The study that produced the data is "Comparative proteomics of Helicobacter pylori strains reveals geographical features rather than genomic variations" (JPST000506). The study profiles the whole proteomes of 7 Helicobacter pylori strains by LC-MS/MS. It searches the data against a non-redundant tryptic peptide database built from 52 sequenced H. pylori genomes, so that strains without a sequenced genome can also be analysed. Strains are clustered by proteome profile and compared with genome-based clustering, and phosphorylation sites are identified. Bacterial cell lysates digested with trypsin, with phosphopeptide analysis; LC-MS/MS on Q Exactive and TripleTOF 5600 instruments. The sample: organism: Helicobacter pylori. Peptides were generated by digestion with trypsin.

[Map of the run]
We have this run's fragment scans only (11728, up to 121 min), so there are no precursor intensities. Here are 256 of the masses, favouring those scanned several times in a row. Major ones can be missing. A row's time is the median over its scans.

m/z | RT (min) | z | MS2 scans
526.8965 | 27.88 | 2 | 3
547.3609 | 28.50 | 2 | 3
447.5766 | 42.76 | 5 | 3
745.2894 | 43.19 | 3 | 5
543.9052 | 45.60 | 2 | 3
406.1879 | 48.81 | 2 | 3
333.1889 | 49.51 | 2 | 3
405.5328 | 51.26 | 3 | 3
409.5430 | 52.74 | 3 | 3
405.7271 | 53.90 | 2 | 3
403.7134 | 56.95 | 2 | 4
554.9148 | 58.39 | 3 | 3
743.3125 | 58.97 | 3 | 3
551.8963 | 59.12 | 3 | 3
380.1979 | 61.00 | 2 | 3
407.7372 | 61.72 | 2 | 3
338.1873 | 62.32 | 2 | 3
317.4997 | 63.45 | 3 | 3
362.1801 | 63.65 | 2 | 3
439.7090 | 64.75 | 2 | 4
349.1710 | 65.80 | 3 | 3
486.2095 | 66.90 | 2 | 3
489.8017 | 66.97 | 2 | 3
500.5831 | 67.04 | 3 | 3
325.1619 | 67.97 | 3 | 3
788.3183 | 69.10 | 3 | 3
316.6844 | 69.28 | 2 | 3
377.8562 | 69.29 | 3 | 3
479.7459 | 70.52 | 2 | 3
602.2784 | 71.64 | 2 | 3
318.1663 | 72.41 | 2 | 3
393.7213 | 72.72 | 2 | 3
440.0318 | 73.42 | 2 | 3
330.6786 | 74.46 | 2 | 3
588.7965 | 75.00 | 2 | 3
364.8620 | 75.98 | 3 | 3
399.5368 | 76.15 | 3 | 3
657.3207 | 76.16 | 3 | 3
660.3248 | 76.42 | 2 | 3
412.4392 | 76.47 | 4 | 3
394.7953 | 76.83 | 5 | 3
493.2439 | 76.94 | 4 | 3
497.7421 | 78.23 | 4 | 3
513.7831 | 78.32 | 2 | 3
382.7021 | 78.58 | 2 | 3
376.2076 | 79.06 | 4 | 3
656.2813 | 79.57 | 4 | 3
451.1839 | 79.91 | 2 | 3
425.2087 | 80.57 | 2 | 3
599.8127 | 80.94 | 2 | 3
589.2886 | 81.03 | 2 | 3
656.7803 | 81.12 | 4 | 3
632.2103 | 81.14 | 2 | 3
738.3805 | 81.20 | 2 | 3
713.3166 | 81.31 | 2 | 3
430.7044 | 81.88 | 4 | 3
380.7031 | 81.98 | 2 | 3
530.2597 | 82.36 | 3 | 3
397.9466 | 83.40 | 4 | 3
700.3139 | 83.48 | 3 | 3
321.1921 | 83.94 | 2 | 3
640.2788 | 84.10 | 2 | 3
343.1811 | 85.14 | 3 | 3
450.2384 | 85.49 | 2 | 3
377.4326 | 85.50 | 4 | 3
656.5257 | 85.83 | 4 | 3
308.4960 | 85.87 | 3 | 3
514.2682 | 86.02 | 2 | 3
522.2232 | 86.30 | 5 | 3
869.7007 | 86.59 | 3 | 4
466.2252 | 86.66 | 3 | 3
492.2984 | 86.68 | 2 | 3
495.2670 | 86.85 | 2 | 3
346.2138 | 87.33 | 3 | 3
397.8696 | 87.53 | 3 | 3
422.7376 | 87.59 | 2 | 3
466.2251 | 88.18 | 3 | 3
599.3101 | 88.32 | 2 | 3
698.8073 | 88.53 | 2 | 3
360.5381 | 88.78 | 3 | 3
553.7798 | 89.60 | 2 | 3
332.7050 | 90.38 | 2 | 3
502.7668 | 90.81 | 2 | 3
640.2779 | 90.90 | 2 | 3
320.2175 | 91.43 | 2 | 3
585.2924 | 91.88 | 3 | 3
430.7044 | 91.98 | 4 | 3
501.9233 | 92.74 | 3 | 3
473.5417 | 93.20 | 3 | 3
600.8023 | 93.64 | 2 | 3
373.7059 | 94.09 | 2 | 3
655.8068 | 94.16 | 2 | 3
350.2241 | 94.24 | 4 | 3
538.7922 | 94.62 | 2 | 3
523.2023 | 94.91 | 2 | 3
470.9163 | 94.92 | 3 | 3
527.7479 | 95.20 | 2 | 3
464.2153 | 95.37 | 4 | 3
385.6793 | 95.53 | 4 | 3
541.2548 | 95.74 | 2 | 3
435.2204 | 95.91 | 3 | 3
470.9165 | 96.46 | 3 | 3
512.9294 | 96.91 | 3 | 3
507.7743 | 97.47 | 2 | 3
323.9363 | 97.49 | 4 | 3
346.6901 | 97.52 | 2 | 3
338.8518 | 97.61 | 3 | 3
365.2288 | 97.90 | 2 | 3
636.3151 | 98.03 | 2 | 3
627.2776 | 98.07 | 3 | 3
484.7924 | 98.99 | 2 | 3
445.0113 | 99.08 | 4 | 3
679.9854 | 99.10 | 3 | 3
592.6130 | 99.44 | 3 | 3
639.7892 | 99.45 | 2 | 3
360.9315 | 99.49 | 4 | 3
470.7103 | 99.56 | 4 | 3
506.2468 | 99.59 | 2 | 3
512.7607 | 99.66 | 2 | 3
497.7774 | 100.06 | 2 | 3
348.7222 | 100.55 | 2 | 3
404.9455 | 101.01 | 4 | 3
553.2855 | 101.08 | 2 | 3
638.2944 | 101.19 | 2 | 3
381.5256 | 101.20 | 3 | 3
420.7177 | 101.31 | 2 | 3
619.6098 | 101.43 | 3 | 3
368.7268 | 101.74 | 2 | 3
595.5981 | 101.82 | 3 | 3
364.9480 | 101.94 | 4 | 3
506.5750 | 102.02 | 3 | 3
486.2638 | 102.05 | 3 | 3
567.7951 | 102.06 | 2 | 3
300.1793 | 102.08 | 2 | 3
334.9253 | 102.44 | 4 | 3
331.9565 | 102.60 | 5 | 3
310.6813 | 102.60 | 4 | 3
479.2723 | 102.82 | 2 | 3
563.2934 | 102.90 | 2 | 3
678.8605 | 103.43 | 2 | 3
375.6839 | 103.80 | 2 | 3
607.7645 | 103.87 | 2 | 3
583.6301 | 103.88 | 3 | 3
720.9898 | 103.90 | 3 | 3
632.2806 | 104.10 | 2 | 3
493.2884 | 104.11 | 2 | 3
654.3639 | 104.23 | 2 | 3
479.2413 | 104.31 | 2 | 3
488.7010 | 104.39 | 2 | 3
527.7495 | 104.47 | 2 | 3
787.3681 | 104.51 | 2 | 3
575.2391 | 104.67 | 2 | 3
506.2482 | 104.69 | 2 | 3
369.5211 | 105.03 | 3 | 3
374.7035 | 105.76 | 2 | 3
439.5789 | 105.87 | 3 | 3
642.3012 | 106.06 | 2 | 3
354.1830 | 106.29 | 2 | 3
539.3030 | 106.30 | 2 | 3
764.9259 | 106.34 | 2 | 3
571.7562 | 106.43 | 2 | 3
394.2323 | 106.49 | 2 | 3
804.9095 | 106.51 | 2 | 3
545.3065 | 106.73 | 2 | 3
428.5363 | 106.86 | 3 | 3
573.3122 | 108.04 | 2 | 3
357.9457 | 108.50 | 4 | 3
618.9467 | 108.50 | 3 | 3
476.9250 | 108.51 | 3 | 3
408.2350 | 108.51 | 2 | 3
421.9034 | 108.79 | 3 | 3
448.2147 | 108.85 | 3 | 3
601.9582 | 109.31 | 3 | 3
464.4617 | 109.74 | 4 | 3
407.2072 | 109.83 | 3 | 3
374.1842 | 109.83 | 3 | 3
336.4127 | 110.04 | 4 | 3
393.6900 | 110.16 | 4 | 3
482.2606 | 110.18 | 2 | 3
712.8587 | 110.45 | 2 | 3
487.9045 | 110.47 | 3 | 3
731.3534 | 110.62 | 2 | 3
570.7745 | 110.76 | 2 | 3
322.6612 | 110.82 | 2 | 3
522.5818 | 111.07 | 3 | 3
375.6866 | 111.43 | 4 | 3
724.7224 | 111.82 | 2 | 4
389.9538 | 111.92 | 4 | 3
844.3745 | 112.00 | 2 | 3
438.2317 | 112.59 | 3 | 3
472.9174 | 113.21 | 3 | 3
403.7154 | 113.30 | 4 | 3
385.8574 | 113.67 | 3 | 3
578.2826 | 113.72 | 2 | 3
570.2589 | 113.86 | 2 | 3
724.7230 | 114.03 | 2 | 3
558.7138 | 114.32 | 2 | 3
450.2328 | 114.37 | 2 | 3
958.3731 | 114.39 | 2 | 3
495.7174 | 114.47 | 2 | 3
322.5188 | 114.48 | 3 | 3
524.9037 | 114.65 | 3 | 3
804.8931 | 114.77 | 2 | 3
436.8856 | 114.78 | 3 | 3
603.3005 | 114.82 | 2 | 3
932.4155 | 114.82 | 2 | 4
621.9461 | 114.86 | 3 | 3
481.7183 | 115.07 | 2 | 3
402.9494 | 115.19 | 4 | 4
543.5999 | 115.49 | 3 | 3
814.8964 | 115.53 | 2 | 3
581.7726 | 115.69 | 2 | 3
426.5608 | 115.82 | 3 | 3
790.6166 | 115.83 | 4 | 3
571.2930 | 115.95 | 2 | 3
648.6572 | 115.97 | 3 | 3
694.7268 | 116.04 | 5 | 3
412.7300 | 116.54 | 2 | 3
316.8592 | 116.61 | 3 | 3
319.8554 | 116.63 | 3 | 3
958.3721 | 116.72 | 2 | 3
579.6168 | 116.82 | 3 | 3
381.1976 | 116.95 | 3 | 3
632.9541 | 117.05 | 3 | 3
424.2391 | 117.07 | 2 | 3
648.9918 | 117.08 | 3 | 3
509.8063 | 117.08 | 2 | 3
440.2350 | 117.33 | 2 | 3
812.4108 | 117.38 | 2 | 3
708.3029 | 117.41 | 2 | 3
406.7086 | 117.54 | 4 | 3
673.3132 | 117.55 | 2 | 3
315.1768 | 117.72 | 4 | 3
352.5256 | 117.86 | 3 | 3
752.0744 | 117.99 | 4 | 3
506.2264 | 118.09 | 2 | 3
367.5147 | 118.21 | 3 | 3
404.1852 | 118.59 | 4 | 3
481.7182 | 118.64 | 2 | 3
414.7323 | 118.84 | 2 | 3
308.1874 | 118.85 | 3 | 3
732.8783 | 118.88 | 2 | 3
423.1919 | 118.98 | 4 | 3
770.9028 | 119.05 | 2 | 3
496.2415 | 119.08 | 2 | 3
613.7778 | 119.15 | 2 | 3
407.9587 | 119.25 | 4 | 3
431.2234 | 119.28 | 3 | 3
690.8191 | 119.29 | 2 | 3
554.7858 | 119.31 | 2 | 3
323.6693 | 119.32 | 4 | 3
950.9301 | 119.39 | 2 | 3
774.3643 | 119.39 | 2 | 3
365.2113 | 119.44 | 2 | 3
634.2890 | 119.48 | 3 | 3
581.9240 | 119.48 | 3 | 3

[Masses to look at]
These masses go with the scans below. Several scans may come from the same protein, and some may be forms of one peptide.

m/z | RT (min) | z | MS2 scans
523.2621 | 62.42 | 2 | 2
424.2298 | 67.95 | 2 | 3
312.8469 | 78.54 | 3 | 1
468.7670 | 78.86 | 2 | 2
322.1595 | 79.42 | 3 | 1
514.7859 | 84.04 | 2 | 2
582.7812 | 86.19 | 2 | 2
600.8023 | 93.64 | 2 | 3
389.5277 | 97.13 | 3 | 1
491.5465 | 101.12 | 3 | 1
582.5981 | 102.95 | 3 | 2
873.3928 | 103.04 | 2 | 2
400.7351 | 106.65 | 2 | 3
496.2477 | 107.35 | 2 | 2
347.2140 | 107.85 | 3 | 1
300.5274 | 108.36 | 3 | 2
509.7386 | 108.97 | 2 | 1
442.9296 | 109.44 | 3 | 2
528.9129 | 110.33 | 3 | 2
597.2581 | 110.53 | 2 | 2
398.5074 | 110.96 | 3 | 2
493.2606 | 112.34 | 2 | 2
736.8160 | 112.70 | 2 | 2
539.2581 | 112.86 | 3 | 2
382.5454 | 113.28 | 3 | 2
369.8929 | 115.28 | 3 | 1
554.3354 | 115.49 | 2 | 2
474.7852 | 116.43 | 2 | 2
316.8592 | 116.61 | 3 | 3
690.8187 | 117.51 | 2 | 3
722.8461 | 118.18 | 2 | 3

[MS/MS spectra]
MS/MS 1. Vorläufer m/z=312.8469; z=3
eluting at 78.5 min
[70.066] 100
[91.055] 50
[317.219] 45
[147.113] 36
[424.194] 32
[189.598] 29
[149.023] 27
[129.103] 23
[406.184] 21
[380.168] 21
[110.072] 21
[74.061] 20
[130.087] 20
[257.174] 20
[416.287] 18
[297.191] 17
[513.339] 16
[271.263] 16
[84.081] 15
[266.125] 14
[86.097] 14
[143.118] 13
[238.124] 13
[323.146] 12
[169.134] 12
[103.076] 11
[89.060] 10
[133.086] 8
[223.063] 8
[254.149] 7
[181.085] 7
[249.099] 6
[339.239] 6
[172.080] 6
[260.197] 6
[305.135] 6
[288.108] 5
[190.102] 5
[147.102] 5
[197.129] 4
Match: HQGTPVGLK, very strong
From: Large ribosomal subunit protein bL25 (rplY, P56078)
Ions assigned: 70.07 immonium P; 74.06 y1²⁺; 84.08 immonium K-NH3; 86.10 immonium L/I; 110.07 immonium H; 129.10 y1-H2O; 130.09 y1-NH3; 147.11 y1; 169.13 int(PV-CO); 197.13 int(PV); 249.10 b2-NH3; 254.15 int(PVG); 257.17 y5²⁺; 260.20 y2; 266.13 b2; 305.14 b3-H2O; 317.22 y3; 323.15 b3; 406.18 b4-H2O; 416.29 y4; 424.19 b4; 513.34 y5

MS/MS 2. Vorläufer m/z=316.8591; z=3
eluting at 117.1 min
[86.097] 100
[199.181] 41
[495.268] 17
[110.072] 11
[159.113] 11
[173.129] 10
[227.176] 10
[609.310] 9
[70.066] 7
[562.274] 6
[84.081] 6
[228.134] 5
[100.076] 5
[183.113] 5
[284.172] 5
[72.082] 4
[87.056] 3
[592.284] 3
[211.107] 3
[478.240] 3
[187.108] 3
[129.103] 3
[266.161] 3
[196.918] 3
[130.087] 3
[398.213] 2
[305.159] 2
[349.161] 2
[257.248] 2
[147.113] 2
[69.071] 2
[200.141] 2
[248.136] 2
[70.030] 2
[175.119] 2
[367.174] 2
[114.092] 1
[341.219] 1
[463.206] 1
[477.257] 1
Match: LLINPNHK, very strong
From: Methyl-accepting chemotaxis protein (TlpA) (A0A6F8EBP9)
Ions assigned: 70.07 immonium P; 84.08 immonium K-NH3; 86.10 immonium L/I; 87.06 immonium N; 110.07 immonium H; 129.10 y1-H2O; 130.09 y1-NH3; 147.11 y1; 199.18 a2; 200.14 int(IN-CO); 227.18 b2; 228.13 int(IN); 248.14 y4²⁺; 266.16 y2-H2O; 284.17 y2; 305.16 y5²⁺; 341.22 int(LIN); 349.16 int(PNH); 398.21 y3; 463.21 int(NPNH); 477.26 y4-H2O; 478.24 y4-NH3; 495.27 y4; 592.28 y5-NH3; 609.31 y5

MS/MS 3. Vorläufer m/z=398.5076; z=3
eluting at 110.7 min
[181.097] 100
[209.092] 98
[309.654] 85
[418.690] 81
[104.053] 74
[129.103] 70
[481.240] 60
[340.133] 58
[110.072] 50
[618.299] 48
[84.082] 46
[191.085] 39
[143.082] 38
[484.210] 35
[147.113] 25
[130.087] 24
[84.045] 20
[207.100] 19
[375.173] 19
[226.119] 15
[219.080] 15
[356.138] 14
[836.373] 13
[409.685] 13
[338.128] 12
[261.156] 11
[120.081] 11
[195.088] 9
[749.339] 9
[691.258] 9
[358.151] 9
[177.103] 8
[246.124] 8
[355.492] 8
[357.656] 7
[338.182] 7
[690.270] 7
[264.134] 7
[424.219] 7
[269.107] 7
Match: EPMSMHGYNK, very strong
From: Transcription elongation factor GreA (greA, A0AAE7DTQ2)
Ions assigned: 84.05 immonium E-H2O; 84.08 immonium K-NH3; 104.05 immonium M; 110.07 immonium H; 129.10 y1-H2O; 130.09 y1-NH3; 147.11 y1; 191.09 int(MS-CO); 195.09 int(HG); 209.09 b2-H2O; 219.08 int(MS); 261.16 y2; 269.11 int(MH); 309.65 y5²⁺; 338.13 int(SMH-H2O); 340.13 b3-H2O; 355.49 y9³⁺; 356.14 int(SMH); 358.15 int(HGY); 375.17 y6²⁺; 409.69 y7-H2O²⁺; 418.69 y7²⁺; 424.22 y3; 481.24 y4; 484.21 y8²⁺; 618.30 y5; 749.34 y6; 836.37 y7

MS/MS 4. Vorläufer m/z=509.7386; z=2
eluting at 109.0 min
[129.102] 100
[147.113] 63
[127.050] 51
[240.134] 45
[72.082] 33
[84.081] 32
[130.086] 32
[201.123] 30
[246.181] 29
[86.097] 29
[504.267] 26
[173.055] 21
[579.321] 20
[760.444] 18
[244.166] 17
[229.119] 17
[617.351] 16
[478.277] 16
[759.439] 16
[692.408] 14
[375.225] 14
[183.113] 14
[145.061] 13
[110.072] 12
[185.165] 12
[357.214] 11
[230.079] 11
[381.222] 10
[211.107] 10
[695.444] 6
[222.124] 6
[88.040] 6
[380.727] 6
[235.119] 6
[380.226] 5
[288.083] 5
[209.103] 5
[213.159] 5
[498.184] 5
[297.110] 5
Match: GDDNLEEVK, very strong
From: Proline--tRNA ligase (proS, P56124)
Ions assigned: 72.08 immonium V; 84.08 immonium K-NH3; 86.10 immonium L/I; 88.04 immonium D; 129.10 y1-H2O; 130.09 y1-NH3; 145.06 a2; 147.11 y1; 173.06 b2; 246.18 y2; 288.08 b3; 357.21 y3-H2O; 375.23 y3; 498.18 b5-NH3; 504.27 y4; 617.35 y5
Further peaks fit a co-eluting peptide: EVVLTPHPK [z=2] - 229.12 b2; 244.17 y2; 381.22 y3; 478.28 y4; 579.32 y5; 692.41 y6

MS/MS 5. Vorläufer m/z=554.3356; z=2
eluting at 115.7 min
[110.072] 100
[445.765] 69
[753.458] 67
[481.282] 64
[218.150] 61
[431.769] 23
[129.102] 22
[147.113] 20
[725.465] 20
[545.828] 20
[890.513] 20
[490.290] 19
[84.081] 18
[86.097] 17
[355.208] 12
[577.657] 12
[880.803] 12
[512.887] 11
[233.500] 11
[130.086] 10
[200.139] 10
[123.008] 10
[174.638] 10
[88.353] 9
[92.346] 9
Match: RLLEQIHAK, strong
From: Uncharacterized protein (BB432_02300, A0A2A6TTK6)
Ions assigned: 84.08 immonium K-NH3; 86.10 immonium L/I; 110.07 immonium H; 129.10 y1-H2O; 130.09 y1-NH3; 147.11 y1; 200.14 y2-H2O; 218.15 y2; 355.21 y3; 445.77 b7²⁺; 481.28 b8²⁺; 545.83 precursor-NH3²⁺; 725.47 a6; 753.46 b6; 890.51 b7

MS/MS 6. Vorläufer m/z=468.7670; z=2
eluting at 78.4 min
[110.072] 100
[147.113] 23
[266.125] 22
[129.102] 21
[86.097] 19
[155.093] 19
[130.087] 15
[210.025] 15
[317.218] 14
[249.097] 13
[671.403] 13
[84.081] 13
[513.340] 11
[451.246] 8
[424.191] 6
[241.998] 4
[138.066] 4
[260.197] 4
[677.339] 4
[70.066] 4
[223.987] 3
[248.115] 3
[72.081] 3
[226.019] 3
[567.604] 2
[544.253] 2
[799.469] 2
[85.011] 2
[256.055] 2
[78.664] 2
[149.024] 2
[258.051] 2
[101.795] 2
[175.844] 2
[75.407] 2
Same neutral mass as scan 1, at another charge and at about the same time. Shared peaks include that scan's b2, b4, y1, y2, y3 and y5.
Match: HQGTPVGLK, very strong
From: Large ribosomal subunit protein bL25 (rplY, P56078)
Ions assigned: 70.07 immonium P; 72.08 immonium V; 84.08 immonium K-NH3; 86.10 immonium L/I; 110.07 immonium H; 129.10 y1-H2O; 130.09 y1-NH3; 147.11 y1; 248.12 b2-H2O; 249.10 b2-NH3; 260.20 y2; 266.13 b2; 317.22 y3; 424.19 b4; 513.34 y5; 671.40 y7; 677.34 b7; 799.47 y8

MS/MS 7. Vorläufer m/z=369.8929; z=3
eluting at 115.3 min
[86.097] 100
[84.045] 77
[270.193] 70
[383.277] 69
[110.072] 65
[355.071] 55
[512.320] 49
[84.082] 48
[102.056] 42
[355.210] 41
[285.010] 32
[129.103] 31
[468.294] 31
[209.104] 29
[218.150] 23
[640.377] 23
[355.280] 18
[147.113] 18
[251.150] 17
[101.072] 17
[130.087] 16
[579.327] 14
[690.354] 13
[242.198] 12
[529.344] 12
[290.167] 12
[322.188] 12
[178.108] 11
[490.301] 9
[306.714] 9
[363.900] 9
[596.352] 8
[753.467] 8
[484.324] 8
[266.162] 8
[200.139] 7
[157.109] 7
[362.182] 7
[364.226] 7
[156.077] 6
The same neutral mass as scan 5, in a different charge state and at about the same time. The peaks in common include that scan's b6, y1, y2 and y3.
Match: RLLEQIHAK, very strong
From: Uncharacterized protein (BB432_02300, A0A2A6TTK6)
Ions assigned: 84.05 immonium E-H2O; 84.08 immonium K-NH3; 86.10 immonium L/I; 101.07 immonium Q; 102.06 immonium E; 110.07 immonium H; 129.10 y1-H2O; 130.09 y1-NH3; 147.11 y1; 178.11 y3²⁺; 200.14 y2-H2O; 209.10 int(HA); 218.15 y2; 242.20 a2; 251.15 int(IH); 270.19 b2; 290.17 y5-NH3²⁺; 322.19 int(IHA); 355.21 y3; 355.28 a3; 383.28 b3; 468.29 y4; 484.32 a4; 512.32 b4; 579.33 y5-NH3; 596.35 y5; 640.38 b5; 753.47 b6

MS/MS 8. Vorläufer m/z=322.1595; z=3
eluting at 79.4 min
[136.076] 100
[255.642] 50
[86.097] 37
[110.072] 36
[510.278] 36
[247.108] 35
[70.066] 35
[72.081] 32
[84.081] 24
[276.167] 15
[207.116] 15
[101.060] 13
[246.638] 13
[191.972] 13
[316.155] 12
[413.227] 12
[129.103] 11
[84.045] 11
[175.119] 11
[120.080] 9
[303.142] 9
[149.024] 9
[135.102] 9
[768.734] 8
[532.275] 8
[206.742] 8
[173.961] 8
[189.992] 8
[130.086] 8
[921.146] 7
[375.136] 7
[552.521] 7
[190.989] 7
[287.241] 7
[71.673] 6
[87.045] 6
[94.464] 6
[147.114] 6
Match: QYYPHTR, strong
From: Menaquinone biosynthesis decarboxylase (HK440_05885, A0AAE7AT75) (or a close relative)
Ions assigned: 70.07 immonium P; 84.05 immonium Q-NH3; 110.07 immonium H; 136.08 immonium Y; 175.12 y1; 207.12 y3²⁺; 246.64 y4-H2O²⁺; 255.64 y4²⁺; 276.17 y2; 316.16 precursor-H2O³⁺; 413.23 y3; 510.28 y4

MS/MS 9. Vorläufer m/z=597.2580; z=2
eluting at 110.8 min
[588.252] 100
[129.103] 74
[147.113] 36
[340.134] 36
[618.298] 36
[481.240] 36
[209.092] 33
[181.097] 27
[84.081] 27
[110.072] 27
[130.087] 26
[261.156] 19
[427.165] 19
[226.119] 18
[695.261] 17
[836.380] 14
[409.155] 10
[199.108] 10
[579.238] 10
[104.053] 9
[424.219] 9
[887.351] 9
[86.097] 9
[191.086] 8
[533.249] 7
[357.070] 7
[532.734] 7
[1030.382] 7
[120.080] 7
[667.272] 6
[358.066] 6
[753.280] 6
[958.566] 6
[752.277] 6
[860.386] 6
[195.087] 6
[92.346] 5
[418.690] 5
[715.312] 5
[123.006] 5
Same neutral mass as scan 3, at another charge and at about the same time. Shared peaks include scan 3's y1, y2, y3, y4, y5, y7 and y7²⁺.
Match: EPMSMHGYNK, very strong
From: Transcription elongation factor GreA (greA, A0AAE7DTQ2)
Ions assigned: 84.08 immonium K-NH3; 104.05 immonium M; 110.07 immonium H; 129.10 y1-H2O; 130.09 y1-NH3; 147.11 y1; 195.09 int(HG); 199.11 a2; 209.09 b2-H2O; 261.16 y2; 340.13 b3-H2O; 418.69 y7²⁺; 424.22 y3; 427.17 b4-H2O; 481.24 y4; 532.73 y9²⁺; 588.25 precursor-H2O²⁺; 618.30 y5; 695.26 b6-H2O; 752.28 b7-H2O; 836.38 y7; 1030.38 b9-NH3

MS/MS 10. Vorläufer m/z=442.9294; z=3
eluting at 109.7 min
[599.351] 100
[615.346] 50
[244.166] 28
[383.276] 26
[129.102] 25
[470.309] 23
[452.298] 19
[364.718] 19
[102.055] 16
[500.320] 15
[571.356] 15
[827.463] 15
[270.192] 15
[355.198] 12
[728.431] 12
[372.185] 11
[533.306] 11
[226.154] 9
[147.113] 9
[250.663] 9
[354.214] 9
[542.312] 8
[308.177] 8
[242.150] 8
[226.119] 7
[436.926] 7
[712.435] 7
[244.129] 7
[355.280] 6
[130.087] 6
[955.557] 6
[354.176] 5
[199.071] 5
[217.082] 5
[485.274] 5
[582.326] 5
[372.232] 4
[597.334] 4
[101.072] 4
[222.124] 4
Match: RIISEIDKQPK, very strong
From: Putative peptidyl-prolyl cis-trans isomerase HP_0175 (HP_0175, P56112) (or a close relative)
Ions assigned: 101.07 immonium Q; 102.06 immonium E; 129.10 y1-H2O; 130.09 y1-NH3; 147.11 y1; 199.07 int(SE-H2O); 217.08 int(SE); 226.12 int(QP); 226.15 y2-H2O; 242.15 y4-NH3²⁺; 244.13 int(DK); 244.17 y2; 250.66 y4²⁺; 270.19 b2; 308.18 y5²⁺; 354.21 y3-H2O; 355.20 y3-NH3; 355.28 a3; 364.72 y6²⁺; 372.19 int(DKQ); 383.28 b3; 436.93 precursor-H2O³⁺; 452.30 b4-H2O; 470.31 b4; 485.27 int(IDKQ); 500.32 y4; 533.31 b9-H2O²⁺; 542.31 b9²⁺; 571.36 a5; 582.33 b5-NH3; 597.33 y5-H2O; 599.35 b5; 615.35 y5; 712.44 b6; 728.43 y6; 827.46 b7; 955.56 b8

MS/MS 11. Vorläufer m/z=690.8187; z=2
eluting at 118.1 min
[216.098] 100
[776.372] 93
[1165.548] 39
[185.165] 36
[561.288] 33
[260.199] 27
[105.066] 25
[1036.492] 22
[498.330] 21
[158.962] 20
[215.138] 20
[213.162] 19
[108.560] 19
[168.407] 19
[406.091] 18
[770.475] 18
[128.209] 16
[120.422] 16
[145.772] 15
Match: SQEM[Oxidation]ISQGEDIK, strong
From: Methyl-accepting chemotaxis protein (TlpA) (A0A6F8EBP9)
Ions assigned: 216.10 b2; 260.20 y2; 561.29 y5; 776.37 y7; 1036.49 y9; 1165.55 y10

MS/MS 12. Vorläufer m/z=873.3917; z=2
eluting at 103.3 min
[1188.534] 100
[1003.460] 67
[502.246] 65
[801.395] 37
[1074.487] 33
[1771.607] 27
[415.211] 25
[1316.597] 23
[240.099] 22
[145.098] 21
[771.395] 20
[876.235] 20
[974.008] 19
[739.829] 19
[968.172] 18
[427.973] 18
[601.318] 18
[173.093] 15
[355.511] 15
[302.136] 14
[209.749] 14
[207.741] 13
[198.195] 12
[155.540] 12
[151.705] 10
Match: TAEQQNASDAEVSHMK, very strong
From: DUF465 domain-containing protein (AA973_05620, A0A024C2Q9)
Ions assigned: 145.10 a2; 173.09 b2; 302.14 b3; 415.21 y3; 502.25 y4; 601.32 y5; 801.40 y7; 1003.46 y9; 1074.49 y10; 1188.53 y11; 1316.60 y12

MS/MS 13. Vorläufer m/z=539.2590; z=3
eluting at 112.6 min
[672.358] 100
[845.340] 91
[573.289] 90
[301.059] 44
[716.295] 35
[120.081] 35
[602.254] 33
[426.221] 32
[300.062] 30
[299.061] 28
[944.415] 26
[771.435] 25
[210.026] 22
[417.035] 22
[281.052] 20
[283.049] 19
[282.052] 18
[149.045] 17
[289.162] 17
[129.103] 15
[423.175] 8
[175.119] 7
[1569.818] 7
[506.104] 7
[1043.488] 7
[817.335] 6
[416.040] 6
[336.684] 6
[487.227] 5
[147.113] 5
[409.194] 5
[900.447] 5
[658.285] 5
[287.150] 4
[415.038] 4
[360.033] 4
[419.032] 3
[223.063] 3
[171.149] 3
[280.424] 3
Match: SRGADDNEVVFHNR, very strong
From: a variant or close relative of Adenylate kinase (adk, P56104)
Ions assigned: 120.08 immonium F; 175.12 y1; 287.15 y4²⁺; 289.16 y2; 336.68 y5²⁺; 409.19 y3-NH3; 423.18 b8²⁺; 426.22 y3; 487.23 b5; 573.29 y4; 602.25 b6; 672.36 y5; 716.30 b7; 771.44 y6; 845.34 b8; 944.42 b9; 1043.49 b10

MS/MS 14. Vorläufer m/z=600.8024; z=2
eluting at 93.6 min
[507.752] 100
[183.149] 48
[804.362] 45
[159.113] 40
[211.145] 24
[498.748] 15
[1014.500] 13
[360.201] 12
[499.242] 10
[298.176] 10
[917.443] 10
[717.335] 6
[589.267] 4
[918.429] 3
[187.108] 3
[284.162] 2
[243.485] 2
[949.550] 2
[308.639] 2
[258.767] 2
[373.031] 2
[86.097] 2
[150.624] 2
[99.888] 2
Match: SVPLSQNDGQR, very strong
From: Urease accessory protein UreF (ureF, A0AAD1G377)
Ions assigned: 86.10 immonium L/I; 159.11 a2; 183.15 int(PL-CO); 187.11 b2; 211.15 int(PL); 284.16 b3; 298.18 int(PLS); 360.20 y3; 498.75 y9-H2O²⁺; 499.24 y9-NH3²⁺; 507.75 y9²⁺; 589.27 y5; 717.34 y6; 804.36 y7; 917.44 y8; 1014.50 y9

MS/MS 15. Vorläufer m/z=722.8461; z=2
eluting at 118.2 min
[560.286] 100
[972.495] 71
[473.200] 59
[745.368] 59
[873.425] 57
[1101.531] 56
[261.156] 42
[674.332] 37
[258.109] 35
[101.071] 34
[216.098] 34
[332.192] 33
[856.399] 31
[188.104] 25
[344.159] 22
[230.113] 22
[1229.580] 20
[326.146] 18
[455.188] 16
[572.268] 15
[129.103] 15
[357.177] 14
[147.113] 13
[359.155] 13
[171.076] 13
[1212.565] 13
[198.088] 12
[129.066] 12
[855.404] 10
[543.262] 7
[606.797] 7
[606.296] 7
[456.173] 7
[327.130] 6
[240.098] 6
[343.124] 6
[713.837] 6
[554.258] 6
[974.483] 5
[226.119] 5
Match: NTQEVQANPMANK, very strong
From: Flagellar protein FliL (fliL, A0AB37V1A8)
Ions assigned: 101.07 immonium Q; 129.10 y1-H2O; 147.11 y1; 188.10 a2; 198.09 b2-H2O; 216.10 b2; 230.11 int(TQ); 240.10 int(QE-H2O); 258.11 int(QE); 261.16 y2; 326.15 b3-H2O; 327.13 b3-NH3; 332.19 y3; 344.16 b3; 357.18 int(QEV); 359.16 int(TQE); 455.19 b4-H2O; 456.17 b4-NH3; 473.20 b4; 543.26 y5-NH3; 554.26 b5-H2O; 560.29 y5; 572.27 b5; 606.30 y11-H2O²⁺; 606.80 y11-H2O²⁺ 13C; 674.33 y6; 713.84 precursor-H2O²⁺; 745.37 y7; 856.40 y8-NH3; 873.43 y8; 972.50 y9; 1101.53 y10; 1212.57 y11-NH3

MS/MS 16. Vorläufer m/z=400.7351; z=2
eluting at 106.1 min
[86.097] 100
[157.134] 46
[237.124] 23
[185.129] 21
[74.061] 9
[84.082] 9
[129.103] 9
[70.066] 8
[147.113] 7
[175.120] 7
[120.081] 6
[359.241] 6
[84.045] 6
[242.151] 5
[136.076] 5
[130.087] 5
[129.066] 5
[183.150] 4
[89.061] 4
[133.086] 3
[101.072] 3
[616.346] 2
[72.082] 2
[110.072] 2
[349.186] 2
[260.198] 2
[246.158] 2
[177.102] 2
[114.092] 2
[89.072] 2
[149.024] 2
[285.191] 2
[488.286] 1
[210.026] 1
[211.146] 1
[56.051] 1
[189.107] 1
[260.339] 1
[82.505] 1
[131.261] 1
Match: LAGAEIAR, very strong
From: Small ribosomal subunit protein uS3 (rpsC, Q9ZJR9)
Ions assigned: 84.05 immonium E-H2O; 86.10 immonium L/I; 101.07 int(AG-CO); 129.07 int(AG); 157.13 a2; 175.12 y1; 185.13 b2; 242.15 b3; 246.16 y2; 359.24 y3; 488.29 y4; 616.35 y6

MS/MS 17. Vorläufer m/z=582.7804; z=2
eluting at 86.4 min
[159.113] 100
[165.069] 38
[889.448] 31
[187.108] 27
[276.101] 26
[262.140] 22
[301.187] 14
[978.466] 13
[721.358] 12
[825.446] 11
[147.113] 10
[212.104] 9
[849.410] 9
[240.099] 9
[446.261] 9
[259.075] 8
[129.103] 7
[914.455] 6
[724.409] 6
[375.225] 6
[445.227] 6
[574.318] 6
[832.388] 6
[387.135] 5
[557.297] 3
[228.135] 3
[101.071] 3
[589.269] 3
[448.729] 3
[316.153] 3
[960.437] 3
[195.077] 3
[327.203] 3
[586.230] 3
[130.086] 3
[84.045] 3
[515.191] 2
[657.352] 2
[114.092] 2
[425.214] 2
Match: SVEQM[Oxidation]QALDK, very strong
From: Adenylate kinase (adk, P56104)
Ions assigned: 84.05 immonium E-H2O; 101.07 immonium Q; 129.10 y1-H2O; 130.09 y1-NH3; 147.11 y1; 159.11 a2; 187.11 b2; 262.14 y2; 276.10 int(QM[Oxidation]); 316.15 b3; 375.23 y3; 425.21 y7²⁺; 446.26 y4; 557.30 y5-NH3; 574.32 y5; 721.36 y6; 832.39 y7-NH3; 849.41 y7; 914.46 y8-CH4SO; 960.44 y8-H2O; 978.47 y8

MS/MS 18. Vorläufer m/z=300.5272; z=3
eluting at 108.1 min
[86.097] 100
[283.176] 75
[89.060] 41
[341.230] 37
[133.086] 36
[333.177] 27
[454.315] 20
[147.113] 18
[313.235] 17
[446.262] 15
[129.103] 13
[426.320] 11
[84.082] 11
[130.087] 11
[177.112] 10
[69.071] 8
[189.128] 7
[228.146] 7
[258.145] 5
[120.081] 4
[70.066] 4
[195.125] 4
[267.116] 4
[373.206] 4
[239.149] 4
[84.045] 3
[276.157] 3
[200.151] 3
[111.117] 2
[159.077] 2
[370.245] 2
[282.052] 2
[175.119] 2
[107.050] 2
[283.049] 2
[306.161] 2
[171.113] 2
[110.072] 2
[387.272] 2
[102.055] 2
Match: RAIIIGEK, very strong
From: Carboxyl-terminal protease (A0A6F8E842)
Ions assigned: 84.05 immonium E-H2O; 84.08 immonium K-NH3; 86.10 immonium L/I; 102.06 immonium E; 129.10 y1-H2O; 130.09 y1-NH3; 147.11 y1; 171.11 int(IG); 200.15 a2; 228.15 b2; 258.15 y2-H2O; 276.16 y2; 313.24 a3; 333.18 y3; 341.23 b3; 426.32 a4; 446.26 y4; 454.32 b4

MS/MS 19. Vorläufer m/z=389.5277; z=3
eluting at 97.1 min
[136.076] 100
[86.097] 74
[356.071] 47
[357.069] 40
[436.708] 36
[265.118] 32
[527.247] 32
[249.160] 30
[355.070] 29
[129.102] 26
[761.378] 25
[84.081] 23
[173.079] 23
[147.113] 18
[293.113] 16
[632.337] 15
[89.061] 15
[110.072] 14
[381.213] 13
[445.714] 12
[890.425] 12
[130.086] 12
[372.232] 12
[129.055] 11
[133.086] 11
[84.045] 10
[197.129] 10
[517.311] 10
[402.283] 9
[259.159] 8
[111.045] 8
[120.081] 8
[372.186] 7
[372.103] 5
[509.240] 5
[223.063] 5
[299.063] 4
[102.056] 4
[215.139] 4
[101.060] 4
Match: LYEEDDRVK, very strong
From: Prohead core protein (C2842_07225, A0AAC8SBI2)
Ions assigned: 84.05 immonium E-H2O; 84.08 immonium K-NH3; 86.10 immonium L/I; 102.06 immonium E; 129.10 y1-H2O; 130.09 y1-NH3; 136.08 immonium Y; 147.11 y1; 249.16 a2; 259.16 y4²⁺; 265.12 int(YE-CO); 293.11 int(YE); 372.19 y6-H2O²⁺; 402.28 y3; 436.71 y7-H2O²⁺; 445.71 y7²⁺; 517.31 y4; 527.25 y8²⁺; 632.34 y5; 761.38 y6; 890.43 y7

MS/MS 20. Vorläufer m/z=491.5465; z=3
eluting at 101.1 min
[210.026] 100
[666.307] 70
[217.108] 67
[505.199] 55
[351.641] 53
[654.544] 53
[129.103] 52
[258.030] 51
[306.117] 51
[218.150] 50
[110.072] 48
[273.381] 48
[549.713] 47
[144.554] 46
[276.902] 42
Match: M[Oxidation]EDLNTSTM[Oxidation]EAAK, strong
From: Large ribosomal subunit protein uL11 (rplK, P66052)
Ions assigned: 129.10 y1-H2O; 218.15 y2; 505.20 b4; 666.31 y6

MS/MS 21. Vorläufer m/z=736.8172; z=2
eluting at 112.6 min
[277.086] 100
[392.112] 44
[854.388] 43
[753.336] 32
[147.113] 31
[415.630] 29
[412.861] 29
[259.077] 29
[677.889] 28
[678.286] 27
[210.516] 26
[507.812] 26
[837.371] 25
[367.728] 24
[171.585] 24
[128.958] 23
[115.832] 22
Match: M[Oxidation]EDLNTSTM[Oxidation]EAAK, strong
From: Large ribosomal subunit protein uL11 (rplK, P66052)
Ions assigned: 147.11 y1; 259.08 b2-H2O; 277.09 b2; 392.11 b3; 753.34 y7; 837.37 y8-NH3; 854.39 y8

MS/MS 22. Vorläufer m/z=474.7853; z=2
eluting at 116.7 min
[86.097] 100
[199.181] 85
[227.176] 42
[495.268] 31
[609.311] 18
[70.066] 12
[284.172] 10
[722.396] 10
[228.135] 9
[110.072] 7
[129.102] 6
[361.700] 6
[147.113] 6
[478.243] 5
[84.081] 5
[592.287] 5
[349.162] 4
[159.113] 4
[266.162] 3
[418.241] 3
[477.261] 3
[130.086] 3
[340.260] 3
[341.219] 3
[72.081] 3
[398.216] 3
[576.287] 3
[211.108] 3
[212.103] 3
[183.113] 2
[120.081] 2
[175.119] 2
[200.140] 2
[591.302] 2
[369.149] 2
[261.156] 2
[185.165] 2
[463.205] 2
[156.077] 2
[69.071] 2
Same neutral mass as scan 2, at another charge and at about the same time. Recurring here: that scan's b2, y1, y2, y3, y4 and y5.
Match: LLINPNHK, very strong
From: Methyl-accepting chemotaxis protein (TlpA) (A0A6F8EBP9)
Ions assigned: 70.07 immonium P; 84.08 immonium K-NH3; 86.10 immonium L/I; 110.07 immonium H; 129.10 y1-H2O; 130.09 y1-NH3; 147.11 y1; 199.18 a2; 200.14 int(IN-CO); 212.10 int(NP); 227.18 b2; 228.14 int(IN); 266.16 y2-H2O; 284.17 y2; 340.26 b3; 341.22 int(LIN); 349.16 int(PNH); 361.70 y6²⁺; 398.22 y3; 418.24 y7²⁺; 463.21 int(NPNH); 477.26 y4-H2O; 478.24 y4-NH3; 495.27 y4; 592.29 y5-NH3; 609.31 y5; 722.40 y6

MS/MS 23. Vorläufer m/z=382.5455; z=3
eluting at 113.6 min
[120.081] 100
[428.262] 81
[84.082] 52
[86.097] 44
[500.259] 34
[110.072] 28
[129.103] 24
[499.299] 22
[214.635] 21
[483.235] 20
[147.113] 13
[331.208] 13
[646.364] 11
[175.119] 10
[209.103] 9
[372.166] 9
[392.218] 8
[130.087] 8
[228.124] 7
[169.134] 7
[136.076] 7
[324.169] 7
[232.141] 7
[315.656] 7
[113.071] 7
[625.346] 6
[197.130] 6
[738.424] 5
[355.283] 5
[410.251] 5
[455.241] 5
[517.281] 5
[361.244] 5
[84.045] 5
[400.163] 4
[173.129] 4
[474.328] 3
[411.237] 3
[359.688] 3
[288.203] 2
Match: KYAHFAPVGR, very strong
From: Uncharacterized RNA pseudouridine synthase HP_1459 (HP_1459, P55986) (or a close relative)
Ions assigned: 84.08 immonium K-NH3; 110.07 immonium H; 120.08 immonium F; 136.08 immonium Y; 169.13 int(PV-CO); 175.12 y1; 197.13 int(PV); 209.10 int(AH); 214.64 y4²⁺; 232.14 y2; 315.66 b5-NH3²⁺; 324.17 b5²⁺; 331.21 y3; 359.69 b6²⁺; 372.17 int(YAH); 392.22 y7²⁺; 410.25 y4-H2O; 411.24 y4-NH3; 428.26 y4; 483.24 b4-NH3; 499.30 y5; 500.26 b4; 646.36 y6

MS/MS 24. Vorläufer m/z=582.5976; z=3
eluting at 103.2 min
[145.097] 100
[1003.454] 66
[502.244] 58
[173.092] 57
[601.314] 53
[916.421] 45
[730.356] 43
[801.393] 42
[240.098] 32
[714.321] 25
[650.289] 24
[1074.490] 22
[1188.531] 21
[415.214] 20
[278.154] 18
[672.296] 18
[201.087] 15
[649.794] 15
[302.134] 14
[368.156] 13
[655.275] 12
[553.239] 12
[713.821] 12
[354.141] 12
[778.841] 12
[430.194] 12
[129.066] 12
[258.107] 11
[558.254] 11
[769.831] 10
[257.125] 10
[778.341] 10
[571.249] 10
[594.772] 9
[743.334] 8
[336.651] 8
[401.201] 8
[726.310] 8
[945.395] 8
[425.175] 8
The same neutral mass as scan 12, at another charge and at about the same time. The peaks in common include scan 12's b3, y3, y4, y5, y7, y9, y10 and y11.
Match: TAEQQNASDAEVSHMK, very strong
From: DUF465 domain-containing protein (AA973_05620, A0A024C2Q9)
Ions assigned: 145.10 a2; 173.09 b2; 201.09 int(AE); 240.10 int(EQ-H2O); 257.13 int(QQ); 258.11 int(EQ); 278.15 y2; 302.13 b3; 401.20 y7²⁺; 415.21 y3; 430.19 b4; 502.24 y4; 558.25 b5; 594.77 y11²⁺; 601.31 y5; 649.79 y12-H2O²⁺; 650.29 y12-NH3²⁺; 655.28 b6-NH3; 672.30 b6; 713.82 y13-H2O²⁺; 714.32 y13-NH3²⁺; 726.31 b7-NH3; 730.36 y6; 743.33 b7; 778.34 y14-H2O²⁺; 778.84 y14-NH3²⁺; 801.39 y7; 916.42 y8; 945.40 b9; 1003.45 y9; 1074.49 y10; 1188.53 y11

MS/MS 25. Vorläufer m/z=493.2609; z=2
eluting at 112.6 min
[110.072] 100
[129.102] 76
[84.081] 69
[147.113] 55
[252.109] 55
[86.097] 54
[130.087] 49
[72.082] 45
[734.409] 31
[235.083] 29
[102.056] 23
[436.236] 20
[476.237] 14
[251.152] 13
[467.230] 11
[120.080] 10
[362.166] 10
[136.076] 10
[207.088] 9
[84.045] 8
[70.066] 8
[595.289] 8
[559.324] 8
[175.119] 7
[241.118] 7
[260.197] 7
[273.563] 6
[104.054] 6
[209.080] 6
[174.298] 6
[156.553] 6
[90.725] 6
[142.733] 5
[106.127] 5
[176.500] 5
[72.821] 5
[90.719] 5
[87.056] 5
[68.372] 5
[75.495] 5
Match: NHTEIMLK, strong
From: 3-phosphoshikimate 1-carboxyvinyltransferase (aroA, P56197)
Ions assigned: 84.05 immonium E-H2O; 84.08 immonium K-NH3; 86.10 immonium L/I; 87.06 a1; 102.06 immonium E; 104.05 immonium M; 110.07 immonium H; 129.10 y1-H2O; 130.09 y1-NH3; 147.11 y1; 235.08 b2-NH3; 252.11 b2; 260.20 y2; 436.24 y7²⁺; 595.29 b5; 734.41 y6

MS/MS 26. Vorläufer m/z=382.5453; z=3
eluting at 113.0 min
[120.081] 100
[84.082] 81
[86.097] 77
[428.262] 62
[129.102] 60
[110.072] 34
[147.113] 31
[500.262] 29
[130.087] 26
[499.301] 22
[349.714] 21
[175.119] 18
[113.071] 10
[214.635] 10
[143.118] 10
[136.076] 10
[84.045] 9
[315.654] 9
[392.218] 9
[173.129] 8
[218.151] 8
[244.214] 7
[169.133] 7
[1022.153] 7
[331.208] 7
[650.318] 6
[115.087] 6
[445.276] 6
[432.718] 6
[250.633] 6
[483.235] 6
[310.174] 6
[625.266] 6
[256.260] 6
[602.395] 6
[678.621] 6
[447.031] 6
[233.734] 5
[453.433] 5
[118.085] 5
Same precursor as scan 23. The peaks in common include scan 23's b4, y1, y3, y4, y4²⁺, y5 and y7²⁺.
Match: KYAHFAPVGR, very strong
From: Uncharacterized RNA pseudouridine synthase HP_1459 (HP_1459, P55986) (or a close relative)
Ions assigned: 84.08 immonium K-NH3; 110.07 immonium H; 120.08 immonium F; 136.08 immonium Y; 175.12 y1; 214.64 y4²⁺; 250.63 b4²⁺; 315.65 b5-NH3²⁺; 331.21 y3; 392.22 y7²⁺; 428.26 y4; 483.24 b4-NH3; 499.30 y5; 500.26 b4

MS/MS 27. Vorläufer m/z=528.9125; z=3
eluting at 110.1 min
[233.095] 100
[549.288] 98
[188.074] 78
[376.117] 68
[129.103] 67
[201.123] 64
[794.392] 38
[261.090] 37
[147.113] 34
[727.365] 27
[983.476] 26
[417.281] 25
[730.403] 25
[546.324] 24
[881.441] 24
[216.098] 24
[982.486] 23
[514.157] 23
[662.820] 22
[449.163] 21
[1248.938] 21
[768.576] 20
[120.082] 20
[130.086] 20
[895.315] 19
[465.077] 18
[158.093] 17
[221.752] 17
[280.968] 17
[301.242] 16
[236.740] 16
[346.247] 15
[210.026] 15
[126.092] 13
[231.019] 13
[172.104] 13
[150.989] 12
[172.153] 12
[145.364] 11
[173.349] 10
Match: MEDLNTSTM[Oxidation]EAAKK, very strong
From: Large ribosomal subunit protein uL11 (rplK, P66052)
Ions assigned: 129.10 y1-H2O; 130.09 y1-NH3; 147.11 y1; 233.10 a2; 261.09 b2; 346.25 y3; 376.12 b3; 417.28 y4; 546.32 y5; 662.82 y12²⁺; 730.40 y7-CH4SO; 881.44 y8; 982.49 y9

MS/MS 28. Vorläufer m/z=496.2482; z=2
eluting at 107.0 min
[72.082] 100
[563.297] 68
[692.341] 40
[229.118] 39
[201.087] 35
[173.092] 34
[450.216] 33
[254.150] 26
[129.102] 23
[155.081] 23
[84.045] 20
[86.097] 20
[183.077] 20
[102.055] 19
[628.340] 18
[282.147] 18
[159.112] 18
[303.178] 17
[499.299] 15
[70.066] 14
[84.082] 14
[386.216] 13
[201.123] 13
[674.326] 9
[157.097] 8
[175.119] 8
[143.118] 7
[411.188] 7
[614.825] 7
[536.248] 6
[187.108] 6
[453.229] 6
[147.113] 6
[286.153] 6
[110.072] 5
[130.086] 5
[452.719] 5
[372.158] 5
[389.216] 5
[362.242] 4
Match: EAVELM[Oxidation]QR, very strong
From: Flagellar biosynthesis protein FlaG (DD776_04080, A0A293U2M4)
Ions assigned: 72.08 immonium V; 84.05 immonium E-H2O; 86.10 immonium L/I; 102.06 a1; 173.09 a2; 175.12 y1; 183.08 b2-H2O; 201.09 b2; 201.12 int(VE-CO); 229.12 int(VE); 286.15 y2-NH3; 303.18 y2; 386.22 y3-CH4SO; 411.19 b4-H2O; 450.22 y3; 499.30 y4-CH4SO; 563.30 y4; 628.34 y5-CH4SO; 674.33 y5-H2O; 692.34 y5

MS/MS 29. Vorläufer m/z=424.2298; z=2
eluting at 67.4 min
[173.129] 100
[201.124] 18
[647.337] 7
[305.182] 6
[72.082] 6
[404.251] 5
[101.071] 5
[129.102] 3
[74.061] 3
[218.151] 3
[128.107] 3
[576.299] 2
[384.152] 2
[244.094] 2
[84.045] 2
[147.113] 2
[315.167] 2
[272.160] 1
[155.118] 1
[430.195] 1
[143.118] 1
Match: TVAGDVSAK, very strong
From: Outer membrane protein Omp18 (HK440_06255, A0A2T6R3Y4)
Ions assigned: 72.08 immonium V; 74.06 a1; 129.10 y1-H2O; 147.11 y1; 173.13 a2; 201.12 b2; 218.15 y2; 244.09 int(AGD); 272.16 b3; 305.18 y3; 315.17 y7-H2O²⁺; 404.25 y4; 576.30 y6; 647.34 y7

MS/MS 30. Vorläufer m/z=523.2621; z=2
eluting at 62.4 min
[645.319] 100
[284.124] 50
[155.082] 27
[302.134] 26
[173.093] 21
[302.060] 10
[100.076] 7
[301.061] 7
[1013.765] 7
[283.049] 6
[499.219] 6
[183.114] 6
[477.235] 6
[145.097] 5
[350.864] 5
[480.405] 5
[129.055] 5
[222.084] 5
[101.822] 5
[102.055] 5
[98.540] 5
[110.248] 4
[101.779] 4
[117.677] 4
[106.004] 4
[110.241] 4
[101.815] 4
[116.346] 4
Match: ATEVPASNEK, strong
From: S-ribosylhomocysteine lyase (luxS, A0AAD1DAN6)
Ions assigned: 102.06 immonium E; 145.10 a2; 155.08 b2-H2O; 173.09 b2; 284.12 b3-H2O; 302.13 b3; 477.24 y4; 645.32 y6

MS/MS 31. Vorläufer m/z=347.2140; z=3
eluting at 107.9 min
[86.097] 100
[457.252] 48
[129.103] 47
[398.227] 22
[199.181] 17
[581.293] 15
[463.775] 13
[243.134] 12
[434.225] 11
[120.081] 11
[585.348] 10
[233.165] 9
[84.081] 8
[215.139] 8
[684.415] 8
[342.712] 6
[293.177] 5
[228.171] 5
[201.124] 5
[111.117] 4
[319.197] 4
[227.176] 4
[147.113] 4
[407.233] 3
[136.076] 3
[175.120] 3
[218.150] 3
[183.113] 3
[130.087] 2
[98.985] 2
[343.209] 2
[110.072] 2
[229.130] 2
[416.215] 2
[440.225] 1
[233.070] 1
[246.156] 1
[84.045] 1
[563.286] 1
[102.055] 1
Match: ILEVKPNAR, very strong
From: mannose-1-phosphate guanylyltransferase (EGW01_01725, A0A3N5CJY6)
Ions assigned: 84.05 immonium E-H2O; 84.08 immonium K-NH3; 86.10 immonium L/I; 102.06 immonium E; 175.12 y1; 199.18 a2; 215.14 int(LE-CO); 227.18 b2; 228.17 int(VK); 229.13 y4²⁺; 243.13 int(LE); 246.16 y2; 293.18 y5²⁺; 342.71 y6²⁺; 398.23 y7-H2O²⁺; 407.23 y7²⁺; 440.23 y4-NH3; 457.25 y4; 463.78 y8²⁺; 585.35 y5; 684.42 y6

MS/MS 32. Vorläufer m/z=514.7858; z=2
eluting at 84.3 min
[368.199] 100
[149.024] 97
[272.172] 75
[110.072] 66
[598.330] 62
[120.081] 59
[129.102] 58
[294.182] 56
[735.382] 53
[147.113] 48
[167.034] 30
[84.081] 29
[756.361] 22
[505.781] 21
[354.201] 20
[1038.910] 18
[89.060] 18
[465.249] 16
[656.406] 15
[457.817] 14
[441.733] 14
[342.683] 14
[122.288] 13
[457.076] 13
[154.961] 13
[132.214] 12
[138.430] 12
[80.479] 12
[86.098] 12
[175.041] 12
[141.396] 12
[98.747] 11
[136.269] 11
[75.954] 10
Match: RPSSLGHFK, strong
From: ADP-glyceromanno-heptose 6-epimerase (rfaD, A0A7K1P1J5)
Ions assigned: 84.08 immonium K-NH3; 86.10 immonium L/I; 110.07 immonium H; 120.08 immonium F; 129.10 y1-H2O; 147.11 y1; 294.18 y2; 368.20 b7²⁺; 441.73 b8²⁺; 505.78 precursor-H2O²⁺; 598.33 b6; 735.38 b7

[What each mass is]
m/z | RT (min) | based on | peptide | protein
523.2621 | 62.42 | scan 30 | ATEVPASNEK | luxS
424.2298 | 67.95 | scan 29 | TVAGDVSAK | Outer membrane protein Omp18 (A0A2T6R3Y4)
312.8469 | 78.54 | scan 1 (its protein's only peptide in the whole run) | HQGTPVGLK | rplY (rests on one peptide)
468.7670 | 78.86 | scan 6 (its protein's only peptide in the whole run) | HQGTPVGLK | rplY (rests on one peptide)
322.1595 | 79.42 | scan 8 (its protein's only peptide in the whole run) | QYYPHTR | Menaquinone biosynthesis decarboxylase (A0AAE7AT75) (or a close relative) (rests on one peptide)
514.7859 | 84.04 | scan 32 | RPSSLGHFK | rfaD
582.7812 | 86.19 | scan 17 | SVEQM[Oxidation]QALDK | adk
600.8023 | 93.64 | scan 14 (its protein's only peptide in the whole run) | SVPLSQNDGQR | ureF (rests on one peptide)
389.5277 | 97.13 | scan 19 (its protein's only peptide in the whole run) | LYEEDDRVK | Prohead core protein (A0AAC8SBI2) (rests on one peptide)
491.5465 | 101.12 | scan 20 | M[Oxidation]EDLNTSTM[Oxidation]EAAK | rplK
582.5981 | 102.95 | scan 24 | TAEQQNASDAEVSHMK | DUF465 domain-containing protein (A0A024C2Q9)
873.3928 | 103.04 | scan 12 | TAEQQNASDAEVSHMK | DUF465 domain-containing protein (A0A024C2Q9)
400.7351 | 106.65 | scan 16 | LAGAEIAR | rpsC
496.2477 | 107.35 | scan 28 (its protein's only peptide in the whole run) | EAVELM[Oxidation]QR | Flagellar biosynthesis protein FlaG (A0A293U2M4) (rests on one peptide)
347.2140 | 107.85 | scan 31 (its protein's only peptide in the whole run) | ILEVKPNAR | mannose-1-phosphate guanylyltransferase (A0A3N5CJY6) (rests on one peptide)
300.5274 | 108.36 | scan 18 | RAIIIGEK | Carboxyl-terminal protease (A0A6F8E842)
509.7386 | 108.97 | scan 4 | GDDNLEEVK | proS
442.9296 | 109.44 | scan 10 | RIISEIDKQPK | HP_0175 (or a close relative)
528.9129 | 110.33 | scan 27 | MEDLNTSTM[Oxidation]EAAKK | rplK
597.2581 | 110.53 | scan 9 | EPMSMHGYNK | greA
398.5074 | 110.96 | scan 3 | EPMSMHGYNK | greA
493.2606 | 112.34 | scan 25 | NHTEIMLK | aroA
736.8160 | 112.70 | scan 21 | M[Oxidation]EDLNTSTM[Oxidation]EAAK | rplK
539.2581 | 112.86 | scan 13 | SRGADDNEVVFHNR | a variant or close relative of adk
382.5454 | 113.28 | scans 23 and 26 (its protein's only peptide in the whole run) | KYAHFAPVGR | HP_1459 (or a close relative) (rests on one peptide)
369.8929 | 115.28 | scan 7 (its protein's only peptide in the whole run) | RLLEQIHAK | Uncharacterized protein (A0A2A6TTK6) (rests on one peptide)
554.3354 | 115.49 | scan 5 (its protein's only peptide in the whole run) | RLLEQIHAK | Uncharacterized protein (A0A2A6TTK6) (rests on one peptide)
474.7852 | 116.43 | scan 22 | LLINPNHK | Methyl-accepting chemotaxis protein (TlpA) (A0A6F8EBP9)
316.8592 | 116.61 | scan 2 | LLINPNHK | Methyl-accepting chemotaxis protein (TlpA) (A0A6F8EBP9)
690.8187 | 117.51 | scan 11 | SQEM[Oxidation]ISQGEDIK | Methyl-accepting chemotaxis protein (TlpA) (A0A6F8EBP9)
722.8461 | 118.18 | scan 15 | NTQEVQANPMANK | fliL

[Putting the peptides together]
- Scans 2, 11 and 22: 2 peptides of Methyl-accepting chemotaxis protein (TlpA) (A0A6F8EBP9). These scans cover residues 149-156 and 474-485 of its 612 residues.
- Scans 13 and 17: 2 peptides of Adenylate kinase (adk, P56104) or of its close relatives.
- Scans 20, 21 and 27: 2 peptides of Large ribosomal subunit protein uL11 (rplK, P66052). These scans cover residues 113-126 of its 141 residues.